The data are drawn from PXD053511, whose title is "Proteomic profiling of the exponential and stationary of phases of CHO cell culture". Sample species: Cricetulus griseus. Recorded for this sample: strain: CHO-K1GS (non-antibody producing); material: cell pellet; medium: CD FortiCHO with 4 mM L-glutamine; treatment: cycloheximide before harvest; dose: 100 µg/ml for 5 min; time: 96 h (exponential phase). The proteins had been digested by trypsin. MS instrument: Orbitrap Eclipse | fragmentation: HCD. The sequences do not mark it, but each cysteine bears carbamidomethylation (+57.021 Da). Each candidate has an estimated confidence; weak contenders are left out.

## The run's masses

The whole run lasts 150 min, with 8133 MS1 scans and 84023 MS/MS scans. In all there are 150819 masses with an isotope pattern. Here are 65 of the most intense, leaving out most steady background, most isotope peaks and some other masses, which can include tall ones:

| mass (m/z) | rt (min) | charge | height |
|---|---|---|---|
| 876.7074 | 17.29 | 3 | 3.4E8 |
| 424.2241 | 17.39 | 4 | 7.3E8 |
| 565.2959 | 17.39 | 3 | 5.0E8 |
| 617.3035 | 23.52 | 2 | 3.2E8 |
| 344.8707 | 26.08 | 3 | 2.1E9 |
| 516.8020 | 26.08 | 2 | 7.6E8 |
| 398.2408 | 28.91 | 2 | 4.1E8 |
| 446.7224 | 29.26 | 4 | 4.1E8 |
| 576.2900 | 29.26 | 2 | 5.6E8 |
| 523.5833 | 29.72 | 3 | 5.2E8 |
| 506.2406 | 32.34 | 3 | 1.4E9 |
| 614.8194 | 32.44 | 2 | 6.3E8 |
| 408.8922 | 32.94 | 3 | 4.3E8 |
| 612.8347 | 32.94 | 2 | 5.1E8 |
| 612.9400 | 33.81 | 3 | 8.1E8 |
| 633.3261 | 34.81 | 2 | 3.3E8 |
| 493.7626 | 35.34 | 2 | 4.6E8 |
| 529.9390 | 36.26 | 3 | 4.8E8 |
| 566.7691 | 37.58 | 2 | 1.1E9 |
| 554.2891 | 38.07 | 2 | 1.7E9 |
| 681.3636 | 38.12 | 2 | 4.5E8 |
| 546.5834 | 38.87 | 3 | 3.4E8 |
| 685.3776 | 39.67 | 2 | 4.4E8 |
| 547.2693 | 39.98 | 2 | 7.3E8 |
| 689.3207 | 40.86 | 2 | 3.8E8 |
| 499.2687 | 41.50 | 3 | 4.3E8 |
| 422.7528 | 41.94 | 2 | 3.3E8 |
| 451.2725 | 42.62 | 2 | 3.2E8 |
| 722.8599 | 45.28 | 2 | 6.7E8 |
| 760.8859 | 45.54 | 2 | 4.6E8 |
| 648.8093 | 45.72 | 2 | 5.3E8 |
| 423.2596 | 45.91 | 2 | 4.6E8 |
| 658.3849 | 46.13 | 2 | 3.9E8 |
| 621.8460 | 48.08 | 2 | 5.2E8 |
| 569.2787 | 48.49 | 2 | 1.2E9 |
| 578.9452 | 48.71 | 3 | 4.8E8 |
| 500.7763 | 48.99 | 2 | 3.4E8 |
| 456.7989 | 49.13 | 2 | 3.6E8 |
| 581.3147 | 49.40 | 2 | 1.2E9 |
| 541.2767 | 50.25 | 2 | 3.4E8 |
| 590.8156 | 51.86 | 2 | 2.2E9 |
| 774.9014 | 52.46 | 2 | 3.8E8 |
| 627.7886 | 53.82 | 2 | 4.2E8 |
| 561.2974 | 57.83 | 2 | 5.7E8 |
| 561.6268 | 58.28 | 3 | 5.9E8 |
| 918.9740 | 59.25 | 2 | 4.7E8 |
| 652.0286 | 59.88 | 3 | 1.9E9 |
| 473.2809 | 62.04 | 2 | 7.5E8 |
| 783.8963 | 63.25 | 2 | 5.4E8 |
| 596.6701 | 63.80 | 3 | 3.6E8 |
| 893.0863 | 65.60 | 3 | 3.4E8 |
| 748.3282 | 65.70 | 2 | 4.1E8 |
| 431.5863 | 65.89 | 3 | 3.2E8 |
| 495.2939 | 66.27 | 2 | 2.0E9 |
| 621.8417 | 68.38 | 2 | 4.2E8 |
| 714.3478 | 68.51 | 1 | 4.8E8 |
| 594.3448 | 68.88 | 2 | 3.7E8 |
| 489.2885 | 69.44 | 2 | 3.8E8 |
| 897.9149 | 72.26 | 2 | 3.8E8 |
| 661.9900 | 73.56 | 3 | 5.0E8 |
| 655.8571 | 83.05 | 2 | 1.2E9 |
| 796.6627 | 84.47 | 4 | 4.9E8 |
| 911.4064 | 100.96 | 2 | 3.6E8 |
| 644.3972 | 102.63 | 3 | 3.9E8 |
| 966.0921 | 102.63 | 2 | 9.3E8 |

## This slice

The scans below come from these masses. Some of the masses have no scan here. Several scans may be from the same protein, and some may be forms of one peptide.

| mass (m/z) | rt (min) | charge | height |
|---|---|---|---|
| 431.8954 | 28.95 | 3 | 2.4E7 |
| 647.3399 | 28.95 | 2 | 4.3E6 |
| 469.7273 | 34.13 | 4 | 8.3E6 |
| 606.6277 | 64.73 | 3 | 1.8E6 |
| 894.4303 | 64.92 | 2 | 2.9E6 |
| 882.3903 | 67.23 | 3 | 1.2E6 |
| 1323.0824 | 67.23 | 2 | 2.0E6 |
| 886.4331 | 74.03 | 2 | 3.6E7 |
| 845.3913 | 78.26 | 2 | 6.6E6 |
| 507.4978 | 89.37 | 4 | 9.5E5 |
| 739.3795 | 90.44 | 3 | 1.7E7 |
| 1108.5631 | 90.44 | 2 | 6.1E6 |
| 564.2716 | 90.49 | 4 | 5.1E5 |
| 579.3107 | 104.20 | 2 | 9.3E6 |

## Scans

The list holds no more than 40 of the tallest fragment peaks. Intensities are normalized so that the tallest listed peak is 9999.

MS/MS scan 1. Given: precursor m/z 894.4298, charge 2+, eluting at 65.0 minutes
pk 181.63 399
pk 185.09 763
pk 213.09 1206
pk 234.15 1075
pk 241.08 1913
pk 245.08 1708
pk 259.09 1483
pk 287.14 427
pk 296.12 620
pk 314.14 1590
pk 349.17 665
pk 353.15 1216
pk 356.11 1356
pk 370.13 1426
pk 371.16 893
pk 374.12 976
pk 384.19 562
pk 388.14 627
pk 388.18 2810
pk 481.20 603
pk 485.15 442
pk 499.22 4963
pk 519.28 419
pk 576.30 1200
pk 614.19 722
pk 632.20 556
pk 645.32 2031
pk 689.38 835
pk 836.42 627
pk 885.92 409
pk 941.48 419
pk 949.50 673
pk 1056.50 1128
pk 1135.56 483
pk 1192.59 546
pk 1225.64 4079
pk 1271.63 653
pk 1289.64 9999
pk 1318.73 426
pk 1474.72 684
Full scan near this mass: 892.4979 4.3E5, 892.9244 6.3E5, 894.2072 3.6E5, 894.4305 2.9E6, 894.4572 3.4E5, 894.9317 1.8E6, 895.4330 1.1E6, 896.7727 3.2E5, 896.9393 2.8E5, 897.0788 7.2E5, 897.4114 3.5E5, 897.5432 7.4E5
Suggested sequence: DPTGQPGGELM(+15.99)LGGIDSK, 0.99
Assigned peaks: a2 at 185.09, b2 at 213.09, y2 at 234.15, internal TGQ at 287.14, b3-H2O at 296.12, b3 at 314.14, y3 at 349.17, b4-H2O at 353.15, b4 at 371.16, internal PTGQ at 384.19, b5-H2O at 481.20, b5 at 499.22, y5 at 519.28, y6 at 576.30, y13^2 at 645.32, y7 at 689.38, y8 at 836.42, parent-NH3^2 at 885.92, y9 at 949.50, y11 at 1135.56, y12 at 1192.59, y13-CH4SO at 1225.64, y13-H2O at 1271.63, y13 at 1289.64, y15 at 1474.72

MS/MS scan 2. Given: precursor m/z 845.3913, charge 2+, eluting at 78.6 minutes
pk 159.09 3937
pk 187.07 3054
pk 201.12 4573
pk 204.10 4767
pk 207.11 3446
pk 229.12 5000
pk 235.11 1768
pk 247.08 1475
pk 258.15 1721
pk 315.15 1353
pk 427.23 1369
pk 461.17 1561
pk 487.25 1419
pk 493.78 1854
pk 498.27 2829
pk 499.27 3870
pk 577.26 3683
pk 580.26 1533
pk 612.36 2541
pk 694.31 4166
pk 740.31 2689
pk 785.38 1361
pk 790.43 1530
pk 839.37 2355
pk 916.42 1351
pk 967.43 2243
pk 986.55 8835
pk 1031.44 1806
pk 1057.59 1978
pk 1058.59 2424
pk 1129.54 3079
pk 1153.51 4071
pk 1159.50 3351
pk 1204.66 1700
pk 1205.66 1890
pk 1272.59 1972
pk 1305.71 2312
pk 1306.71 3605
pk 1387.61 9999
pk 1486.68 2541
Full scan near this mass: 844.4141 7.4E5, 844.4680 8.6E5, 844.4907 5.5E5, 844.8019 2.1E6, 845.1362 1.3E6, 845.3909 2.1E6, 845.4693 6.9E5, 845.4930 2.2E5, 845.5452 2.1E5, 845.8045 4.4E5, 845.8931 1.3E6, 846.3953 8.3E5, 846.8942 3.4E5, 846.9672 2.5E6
Suggested sequence: AYWQVHMDQLDVAN, 0.99
Assigned peaks: imm. W at 159.09, y2-NH3 at 187.07, y2 at 204.10, a2 at 207.11, b2 at 235.11, b9^2 at 580.26, b11^2 at 694.31, b6 at 785.38, b7 at 916.42, b8 at 1031.44, b9 at 1159.50, b10 at 1272.59, b11 at 1387.61, b12 at 1486.68

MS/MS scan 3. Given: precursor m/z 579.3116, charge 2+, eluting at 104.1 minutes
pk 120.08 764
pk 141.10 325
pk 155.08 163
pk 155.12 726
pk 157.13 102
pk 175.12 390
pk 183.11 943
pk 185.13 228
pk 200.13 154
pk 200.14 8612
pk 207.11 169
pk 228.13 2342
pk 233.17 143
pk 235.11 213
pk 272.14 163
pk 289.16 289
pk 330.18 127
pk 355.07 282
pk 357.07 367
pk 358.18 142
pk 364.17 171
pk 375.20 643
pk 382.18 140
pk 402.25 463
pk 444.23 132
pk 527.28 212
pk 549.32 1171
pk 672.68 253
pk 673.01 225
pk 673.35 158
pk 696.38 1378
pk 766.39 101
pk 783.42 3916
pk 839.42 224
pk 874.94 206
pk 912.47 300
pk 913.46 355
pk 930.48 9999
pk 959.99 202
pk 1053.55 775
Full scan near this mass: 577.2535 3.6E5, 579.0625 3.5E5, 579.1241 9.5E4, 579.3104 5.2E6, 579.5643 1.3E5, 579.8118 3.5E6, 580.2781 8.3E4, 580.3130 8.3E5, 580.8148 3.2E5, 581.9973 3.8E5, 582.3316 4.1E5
Suggested sequence: NIFSFFLNR, 0.99
Assigned peaks: imm. F at 120.08, y1 at 175.12, a2 at 200.14, internal FS-CO at 207.11, b2 at 228.13, internal FS at 235.11, y2-NH3 at 272.14, y2 at 289.16, b3-NH3 at 358.18, internal FSF-H2O at 364.17, b3 at 375.20, internal FSF at 382.18, y3 at 402.25, b4-H2O at 444.23, y4 at 549.32, y5 at 696.38, y6-NH3 at 766.39, y6 at 783.42, y7-H2O at 912.47, y7-NH3 at 913.46, y7 at 930.48

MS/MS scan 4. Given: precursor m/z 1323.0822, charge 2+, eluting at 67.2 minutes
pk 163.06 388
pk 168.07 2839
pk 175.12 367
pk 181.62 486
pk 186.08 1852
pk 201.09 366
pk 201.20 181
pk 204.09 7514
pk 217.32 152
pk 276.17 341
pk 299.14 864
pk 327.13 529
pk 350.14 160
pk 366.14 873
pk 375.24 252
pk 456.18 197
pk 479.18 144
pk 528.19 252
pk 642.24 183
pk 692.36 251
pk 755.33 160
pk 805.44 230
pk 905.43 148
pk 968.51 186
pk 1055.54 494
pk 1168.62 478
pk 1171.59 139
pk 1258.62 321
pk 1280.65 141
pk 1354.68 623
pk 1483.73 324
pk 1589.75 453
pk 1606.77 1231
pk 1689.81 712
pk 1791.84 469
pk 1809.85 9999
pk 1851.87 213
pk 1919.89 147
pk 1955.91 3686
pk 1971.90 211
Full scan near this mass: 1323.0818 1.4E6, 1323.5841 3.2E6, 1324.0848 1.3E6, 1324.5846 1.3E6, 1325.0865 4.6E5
Suggested sequence: YYEGELSYLN(+1038.38)VTR, 0.90
Assigned peaks: HexNAc-2H2O oxonium at 168.07, y1 at 175.12, HexNAc-H2O oxonium at 186.08, HexNAc oxonium at 204.09, y2 at 276.17, a2 at 299.14, b2 at 327.13, internal YEG at 350.14, HexHexNAc oxonium at 366.14, y3 at 375.24, b3 at 456.18, internal YEGE at 479.18, Hex2HexNAc oxonium at 528.19, b5 at 642.24, b6 at 755.33, Y1^2 at 905.43, y11 at 1280.65, Y0 at 1606.77, Y1 at 1809.85, Y1+Fuc at 1955.91

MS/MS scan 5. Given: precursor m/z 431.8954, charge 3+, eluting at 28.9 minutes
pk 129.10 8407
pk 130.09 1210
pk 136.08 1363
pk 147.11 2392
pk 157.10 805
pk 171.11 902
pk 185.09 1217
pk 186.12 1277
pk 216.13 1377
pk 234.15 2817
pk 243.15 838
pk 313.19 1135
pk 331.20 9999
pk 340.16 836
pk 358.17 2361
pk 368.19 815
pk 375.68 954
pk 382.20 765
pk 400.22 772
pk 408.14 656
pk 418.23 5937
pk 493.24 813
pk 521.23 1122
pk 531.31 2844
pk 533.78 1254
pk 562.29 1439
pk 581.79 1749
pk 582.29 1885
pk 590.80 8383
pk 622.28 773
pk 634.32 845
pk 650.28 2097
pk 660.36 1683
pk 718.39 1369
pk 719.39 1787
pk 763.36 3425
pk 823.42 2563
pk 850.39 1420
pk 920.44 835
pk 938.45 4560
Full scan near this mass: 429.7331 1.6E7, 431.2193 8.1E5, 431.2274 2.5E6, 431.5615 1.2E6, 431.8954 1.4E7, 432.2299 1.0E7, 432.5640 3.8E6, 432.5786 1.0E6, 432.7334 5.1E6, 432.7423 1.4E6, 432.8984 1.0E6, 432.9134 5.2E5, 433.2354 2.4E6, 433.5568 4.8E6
Suggested sequence: LGGKDYELSPSK, 0.99
Assigned peaks: y1-H2O at 129.10, y1-NH3 at 130.09, imm. Y at 136.08, y1 at 147.11, y3-H2O^2 at 157.10, b2 at 171.11, internal SP at 185.09, internal GK at 186.12, y2-H2O at 216.13, y2 at 234.15, internal GGK at 243.15, y3-H2O at 313.19, y3 at 331.20, internal GGKD at 358.17, y4-H2O at 400.22, internal DYE at 408.14, y4 at 418.23, y5 at 531.31, y9^2 at 533.78, y10^2 at 562.29, y11-H2O^2 at 581.79, y11-H2O^2+i at 582.29, y11^2 at 590.80, b6 at 634.32, y6 at 660.36, b7 at 763.36, y7 at 823.42, y8-H2O at 920.44, y8 at 938.45

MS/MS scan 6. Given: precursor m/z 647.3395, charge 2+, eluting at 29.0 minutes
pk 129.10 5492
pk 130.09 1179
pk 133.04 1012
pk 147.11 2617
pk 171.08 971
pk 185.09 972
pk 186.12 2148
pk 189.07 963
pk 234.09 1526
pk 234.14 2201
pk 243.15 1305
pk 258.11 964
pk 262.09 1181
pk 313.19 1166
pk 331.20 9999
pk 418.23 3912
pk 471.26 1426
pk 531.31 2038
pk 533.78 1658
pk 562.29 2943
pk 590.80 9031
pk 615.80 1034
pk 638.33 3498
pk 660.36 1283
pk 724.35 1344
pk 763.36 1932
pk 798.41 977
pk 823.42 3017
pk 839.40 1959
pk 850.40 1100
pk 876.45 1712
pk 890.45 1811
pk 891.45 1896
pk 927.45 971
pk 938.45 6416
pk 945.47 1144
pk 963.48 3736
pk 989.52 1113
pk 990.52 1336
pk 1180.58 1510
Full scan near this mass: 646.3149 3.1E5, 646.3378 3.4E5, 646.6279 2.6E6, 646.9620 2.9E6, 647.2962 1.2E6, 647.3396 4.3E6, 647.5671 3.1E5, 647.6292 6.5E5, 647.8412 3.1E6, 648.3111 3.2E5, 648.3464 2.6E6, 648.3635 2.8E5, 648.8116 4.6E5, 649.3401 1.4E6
Same neutral mass as scan 5, at another charge and at about the same time. The peaks in common include scan 5's y4, y5, y6, y7, y8, y9^2, y10^2 and y11^2.
Suggested sequence: LGGKDYELSPSK, 0.99
Assigned peaks: y1-H2O at 129.10, y1-NH3 at 130.09, y1 at 147.11, internal SP at 185.09, internal GK at 186.12, y2 at 234.14, internal GGK at 243.15, y3-H2O at 313.19, y3 at 331.20, y4 at 418.23, b5 at 471.26, y5 at 531.31, y9^2 at 533.78, y10^2 at 562.29, y11^2 at 590.80, parent-H2O^2 at 638.33, y6 at 660.36, b7 at 763.36, y7 at 823.42, b8 at 876.45, y8 at 938.45, b9-H2O at 945.47, b9 at 963.48, y11 at 1180.58

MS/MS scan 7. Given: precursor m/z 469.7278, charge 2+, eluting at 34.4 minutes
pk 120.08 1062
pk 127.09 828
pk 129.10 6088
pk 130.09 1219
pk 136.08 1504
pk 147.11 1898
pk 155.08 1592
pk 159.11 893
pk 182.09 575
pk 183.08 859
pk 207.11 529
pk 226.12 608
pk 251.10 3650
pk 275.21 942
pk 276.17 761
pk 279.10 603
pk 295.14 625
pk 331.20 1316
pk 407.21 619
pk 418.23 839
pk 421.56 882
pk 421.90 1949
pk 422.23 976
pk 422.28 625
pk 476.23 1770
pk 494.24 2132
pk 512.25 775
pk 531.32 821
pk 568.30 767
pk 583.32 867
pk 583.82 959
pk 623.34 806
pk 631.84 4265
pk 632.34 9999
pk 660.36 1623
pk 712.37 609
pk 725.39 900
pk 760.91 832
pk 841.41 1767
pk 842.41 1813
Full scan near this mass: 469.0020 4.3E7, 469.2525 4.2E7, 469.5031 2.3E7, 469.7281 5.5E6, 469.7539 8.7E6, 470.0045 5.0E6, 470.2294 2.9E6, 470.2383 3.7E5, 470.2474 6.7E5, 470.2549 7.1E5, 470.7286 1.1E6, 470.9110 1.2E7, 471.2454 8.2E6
Against scan 5, this peptide measures about 355.22 Da lighter. Recurring here: that scan's y1, y3, y4, y5 and y6. Moved by the same mass: that scan's b6 to 279.10 (b2 here).
Suggested sequence: DYELSPSK, 0.99
Assigned peaks: y1-H2O at 129.10, y1-NH3 at 130.09, imm. Y at 136.08, y1 at 147.11, a2 at 251.10, b2 at 279.10, y3 at 331.20, y4 at 418.23, y5 at 531.32, y6 at 660.36

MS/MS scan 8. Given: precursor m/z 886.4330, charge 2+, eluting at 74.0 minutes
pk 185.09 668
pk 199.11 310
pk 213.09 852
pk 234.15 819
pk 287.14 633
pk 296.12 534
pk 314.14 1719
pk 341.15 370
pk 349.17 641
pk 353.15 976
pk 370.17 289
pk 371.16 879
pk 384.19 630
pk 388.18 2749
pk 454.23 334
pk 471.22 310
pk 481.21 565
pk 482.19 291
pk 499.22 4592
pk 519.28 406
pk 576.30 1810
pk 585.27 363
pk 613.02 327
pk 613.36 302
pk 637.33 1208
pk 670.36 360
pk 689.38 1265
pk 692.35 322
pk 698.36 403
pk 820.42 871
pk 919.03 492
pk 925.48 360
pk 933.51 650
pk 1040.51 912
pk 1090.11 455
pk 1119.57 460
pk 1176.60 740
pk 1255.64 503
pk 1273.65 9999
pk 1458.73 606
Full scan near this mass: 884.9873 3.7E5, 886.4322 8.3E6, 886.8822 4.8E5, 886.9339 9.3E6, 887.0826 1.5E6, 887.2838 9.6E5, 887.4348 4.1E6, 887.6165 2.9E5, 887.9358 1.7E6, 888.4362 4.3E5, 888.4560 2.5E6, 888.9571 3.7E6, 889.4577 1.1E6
Relative to scan 1, the neutral mass is about 15.99 Da lighter. Shared peaks include scan 1's b3, b4, b5, y2, y3, y5, y6 and y7. Shifted by that mass: scan 1's y8 to 820.42, y9 to 933.51, y11 to 1119.57, y12 to 1176.60, y13 to 1273.65.
Suggested sequence: DPTGQPGGELMLGGIDSK, 0.99
Assigned peaks: a2 at 185.09, internal PT at 199.11, b2 at 213.09, y2 at 234.15, internal TGQ at 287.14, b3-H2O at 296.12, b3 at 314.14, internal PGGE at 341.15, y3 at 349.17, b4-H2O at 353.15, b4 at 371.16, internal PTGQ at 384.19, internal PGGEL at 454.23, a5 at 471.22, b5-H2O at 481.21, b5-NH3 at 482.19, b5 at 499.22, y5 at 519.28, y6 at 576.30, internal PGGELM at 585.27, y13^2 at 637.33, y7 at 689.38, y14-H2O^2 at 692.35, y8 at 820.42, y9 at 933.51, y11 at 1119.57, y12 at 1176.60, y13-H2O at 1255.64, y13 at 1273.65, y15 at 1458.73

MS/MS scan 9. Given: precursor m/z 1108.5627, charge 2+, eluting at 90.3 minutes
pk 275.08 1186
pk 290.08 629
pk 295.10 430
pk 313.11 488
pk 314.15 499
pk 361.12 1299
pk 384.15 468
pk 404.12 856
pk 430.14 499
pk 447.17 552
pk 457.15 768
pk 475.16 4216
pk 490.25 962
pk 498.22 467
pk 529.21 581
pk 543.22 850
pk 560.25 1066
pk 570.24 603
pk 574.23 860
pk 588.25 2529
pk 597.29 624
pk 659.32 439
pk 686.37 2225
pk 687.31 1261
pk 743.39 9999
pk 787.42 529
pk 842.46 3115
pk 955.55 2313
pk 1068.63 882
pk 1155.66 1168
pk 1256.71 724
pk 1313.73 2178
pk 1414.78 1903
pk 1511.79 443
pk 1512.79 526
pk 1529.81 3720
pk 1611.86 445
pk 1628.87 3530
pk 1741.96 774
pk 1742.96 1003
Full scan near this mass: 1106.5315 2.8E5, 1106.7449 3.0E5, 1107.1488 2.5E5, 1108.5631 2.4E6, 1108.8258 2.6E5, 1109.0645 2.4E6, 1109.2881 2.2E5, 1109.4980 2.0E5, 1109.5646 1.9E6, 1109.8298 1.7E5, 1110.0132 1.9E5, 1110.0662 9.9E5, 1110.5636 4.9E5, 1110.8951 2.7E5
Suggested sequence: GGCEAIVDTGTSLLVGPVDEVK, 0.99
Assigned peaks: b3 at 275.08, internal CE at 290.08, internal CEA at 361.12, b4 at 404.12, a5 at 447.17, b5-H2O at 457.15, b5 at 475.16, y4 at 490.25, a6 at 560.25, b6-H2O at 570.24, b6 at 588.25, a7 at 659.32, y6 at 686.37, b7 at 687.31, y7 at 743.39, y8 at 842.46, y9 at 955.55, y10 at 1068.63, y11 at 1155.66, y12 at 1256.71, y13 at 1313.73, y14 at 1414.78, y15-H2O at 1511.79, y15-NH3 at 1512.79, y15 at 1529.81, y16 at 1628.87, y17 at 1741.96, y17+i at 1742.96

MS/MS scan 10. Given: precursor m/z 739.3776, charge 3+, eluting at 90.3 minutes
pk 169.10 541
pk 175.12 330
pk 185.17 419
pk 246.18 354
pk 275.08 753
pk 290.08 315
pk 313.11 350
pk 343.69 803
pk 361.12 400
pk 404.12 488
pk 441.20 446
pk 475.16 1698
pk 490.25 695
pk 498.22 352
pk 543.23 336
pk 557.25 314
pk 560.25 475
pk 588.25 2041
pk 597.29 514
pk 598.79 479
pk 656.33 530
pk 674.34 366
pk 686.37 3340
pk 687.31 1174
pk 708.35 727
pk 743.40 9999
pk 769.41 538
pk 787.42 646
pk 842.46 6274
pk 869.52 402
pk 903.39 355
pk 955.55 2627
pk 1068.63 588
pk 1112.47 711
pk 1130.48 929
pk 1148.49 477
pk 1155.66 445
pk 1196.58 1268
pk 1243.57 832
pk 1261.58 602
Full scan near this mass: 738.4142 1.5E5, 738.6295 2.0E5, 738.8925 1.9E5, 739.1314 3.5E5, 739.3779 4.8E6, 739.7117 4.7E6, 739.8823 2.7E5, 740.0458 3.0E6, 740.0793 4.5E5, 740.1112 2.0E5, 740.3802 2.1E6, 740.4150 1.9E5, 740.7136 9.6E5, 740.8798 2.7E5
The same neutral mass as scan 9, at another charge and at about the same time. Shared peaks include that scan's b7, y4, y6, y7, y8, y9, y10 and y11.
Suggested sequence: GGCEAIVDTGTSLLVGPVDEVK, 0.99
Assigned peaks: y2 at 246.18, b3 at 275.08, internal CE at 290.08, y6^2 at 343.69, internal CEA at 361.12, b4 at 404.12, internal PVDE at 441.20, b5 at 475.16, y4 at 490.25, a6 at 560.25, b6 at 588.25, y6 at 686.37, b7 at 687.31, y7 at 743.40, y8 at 842.46, b9 at 903.39, y9 at 955.55, y10 at 1068.63, b12-H2O at 1130.48, b12 at 1148.49, y11 at 1155.66, b13-H2O at 1243.57, b13 at 1261.58

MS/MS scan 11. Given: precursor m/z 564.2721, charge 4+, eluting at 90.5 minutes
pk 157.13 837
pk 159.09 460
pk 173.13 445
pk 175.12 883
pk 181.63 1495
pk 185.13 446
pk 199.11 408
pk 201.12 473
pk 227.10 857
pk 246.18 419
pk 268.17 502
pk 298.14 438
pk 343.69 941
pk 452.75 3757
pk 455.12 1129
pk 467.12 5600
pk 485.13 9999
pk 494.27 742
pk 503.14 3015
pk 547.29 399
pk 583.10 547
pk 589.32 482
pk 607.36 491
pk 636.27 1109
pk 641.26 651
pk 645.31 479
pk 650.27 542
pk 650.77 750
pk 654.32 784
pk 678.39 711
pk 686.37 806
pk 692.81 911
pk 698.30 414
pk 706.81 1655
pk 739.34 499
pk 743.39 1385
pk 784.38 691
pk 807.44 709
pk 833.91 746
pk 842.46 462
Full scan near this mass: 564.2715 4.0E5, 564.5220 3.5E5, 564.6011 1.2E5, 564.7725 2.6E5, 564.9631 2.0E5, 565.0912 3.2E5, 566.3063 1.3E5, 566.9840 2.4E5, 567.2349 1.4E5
Suggested sequence: GGCEAIVDTGTSLLVGPVDEVK, carrying a calcium ion in place of two protons (+37.947 Da) at an undetermined site, 0.40
Assigned peaks: y2 at 246.18, y6^2 at 343.69, y5 at 589.32, y6 at 686.37, y7 at 743.39, y15^2 at 784.38, y16^2 at 833.91, y8 at 842.46

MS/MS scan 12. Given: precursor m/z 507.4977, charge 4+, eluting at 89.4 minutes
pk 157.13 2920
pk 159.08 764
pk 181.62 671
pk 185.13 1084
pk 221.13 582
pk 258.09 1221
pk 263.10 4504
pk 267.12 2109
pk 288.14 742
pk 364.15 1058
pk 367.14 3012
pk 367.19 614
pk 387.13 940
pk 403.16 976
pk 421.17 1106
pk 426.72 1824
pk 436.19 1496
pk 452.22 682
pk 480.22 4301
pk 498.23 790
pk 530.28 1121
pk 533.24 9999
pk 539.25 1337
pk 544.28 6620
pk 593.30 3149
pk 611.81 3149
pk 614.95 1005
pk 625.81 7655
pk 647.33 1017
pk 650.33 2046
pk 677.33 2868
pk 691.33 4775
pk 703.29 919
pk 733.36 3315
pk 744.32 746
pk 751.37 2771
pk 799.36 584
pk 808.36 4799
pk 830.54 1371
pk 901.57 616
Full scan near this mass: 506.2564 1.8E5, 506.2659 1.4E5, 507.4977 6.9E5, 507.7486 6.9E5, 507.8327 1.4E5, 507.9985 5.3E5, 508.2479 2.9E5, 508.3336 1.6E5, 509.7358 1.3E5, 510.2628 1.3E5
Suggested sequence: AIGAVPLIQGEYMIPCEK with a calcium ion in place of two protons (+37.947 Da); the site is not settled, 0.40
Assigned peaks: a2 at 157.13, b2 at 185.13, y4^2 at 267.12, internal PCE at 387.13, y3 at 436.19, y4 at 533.24, y11^2 at 703.29, y13-H2O^2 at 799.36, y13^2 at 808.36

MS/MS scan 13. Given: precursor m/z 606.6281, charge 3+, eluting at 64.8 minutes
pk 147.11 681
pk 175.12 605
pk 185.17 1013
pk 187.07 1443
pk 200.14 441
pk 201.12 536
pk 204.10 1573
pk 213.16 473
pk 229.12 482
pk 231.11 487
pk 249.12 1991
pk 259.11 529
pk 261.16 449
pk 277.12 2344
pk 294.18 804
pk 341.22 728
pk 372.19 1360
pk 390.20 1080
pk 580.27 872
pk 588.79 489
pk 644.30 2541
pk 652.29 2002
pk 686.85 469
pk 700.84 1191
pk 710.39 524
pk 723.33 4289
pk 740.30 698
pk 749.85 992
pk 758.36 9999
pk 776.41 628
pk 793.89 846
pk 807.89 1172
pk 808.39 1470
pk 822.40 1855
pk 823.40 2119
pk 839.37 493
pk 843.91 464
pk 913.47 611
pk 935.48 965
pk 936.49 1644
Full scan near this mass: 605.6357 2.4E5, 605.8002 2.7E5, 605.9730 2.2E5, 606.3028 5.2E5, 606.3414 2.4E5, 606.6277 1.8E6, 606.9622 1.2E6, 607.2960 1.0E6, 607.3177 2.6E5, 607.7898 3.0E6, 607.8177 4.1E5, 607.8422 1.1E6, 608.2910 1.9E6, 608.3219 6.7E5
Compared with scan 2, the neutral mass is about 128.09 Da heavier. The peaks in common include scan 2's y2. Shifted by that mass, divided by the ion's charge: that scan's b6 to 913.47 (b7 here), b9^2 to 644.30 (b10^2 here), b11^2 to 758.36 (b12^2 here).
Suggested sequence: KAYWQVHMDQLDVAN, 0.99
Assigned peaks: y2-NH3 at 187.07, b2 at 200.14, internal LD-CO at 201.12, y2 at 204.10, internal LD at 229.12, b9^2 at 580.27, b10^2 at 644.30, b11^2 at 700.84, b12-NH3^2 at 749.85, b12^2 at 758.36, b6 at 776.41, b13^2 at 807.89, b13^2+i at 808.39, b7 at 913.47

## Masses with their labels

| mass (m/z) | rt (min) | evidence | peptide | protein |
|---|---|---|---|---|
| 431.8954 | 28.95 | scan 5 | LGGKDYELSPSK | Ctsd |
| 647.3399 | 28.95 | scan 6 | LGGKDYELSPSK | Ctsd |
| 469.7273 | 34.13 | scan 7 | DYELSPSK | Ctsd |
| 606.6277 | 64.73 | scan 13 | KAYWQVHMDQLDVAN | Ctsd |
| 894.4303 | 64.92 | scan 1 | DPTGQPGGELM(+15.99)LGGIDSK | Ctsd |
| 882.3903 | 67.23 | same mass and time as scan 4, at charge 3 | YYEGELSYLN(+1038.38)VTR | Ctsd |
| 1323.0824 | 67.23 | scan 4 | YYEGELSYLN(+1038.38)VTR | Ctsd |
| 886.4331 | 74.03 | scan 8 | DPTGQPGGELMLGGIDSK | Ctsd |
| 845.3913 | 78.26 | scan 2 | AYWQVHMDQLDVAN | Ctsd |
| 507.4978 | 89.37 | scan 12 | AIGAVPLIQGEYMIPCEK with a calcium ion in place of two protons (+37.947 Da) (unlocalised) (only a guess) | Ctsd, if the peptide is right |
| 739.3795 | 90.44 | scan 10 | GGCEAIVDTGTSLLVGPVDEVK | Ctsd |
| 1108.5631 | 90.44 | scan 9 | GGCEAIVDTGTSLLVGPVDEVK | Ctsd |
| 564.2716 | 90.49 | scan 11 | GGCEAIVDTGTSLLVGPVDEVK with a calcium ion in place of two protons (+37.947 Da) (unlocalised) (only a guess) | Ctsd, if the peptide is right |
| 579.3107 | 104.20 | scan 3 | NIFSFFLNR | Ctsd |

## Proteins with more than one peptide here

- Scans 1, 2, 3, 4, 5, 6, 7, 8, 9, 10 and 13: 8 peptides of Cathepsin D (Ctsd, G3I4W7). These scans cover residues 223-277, 284-305 and 338-349 of its 408 residues. Scans 11 and 12 may belong here too.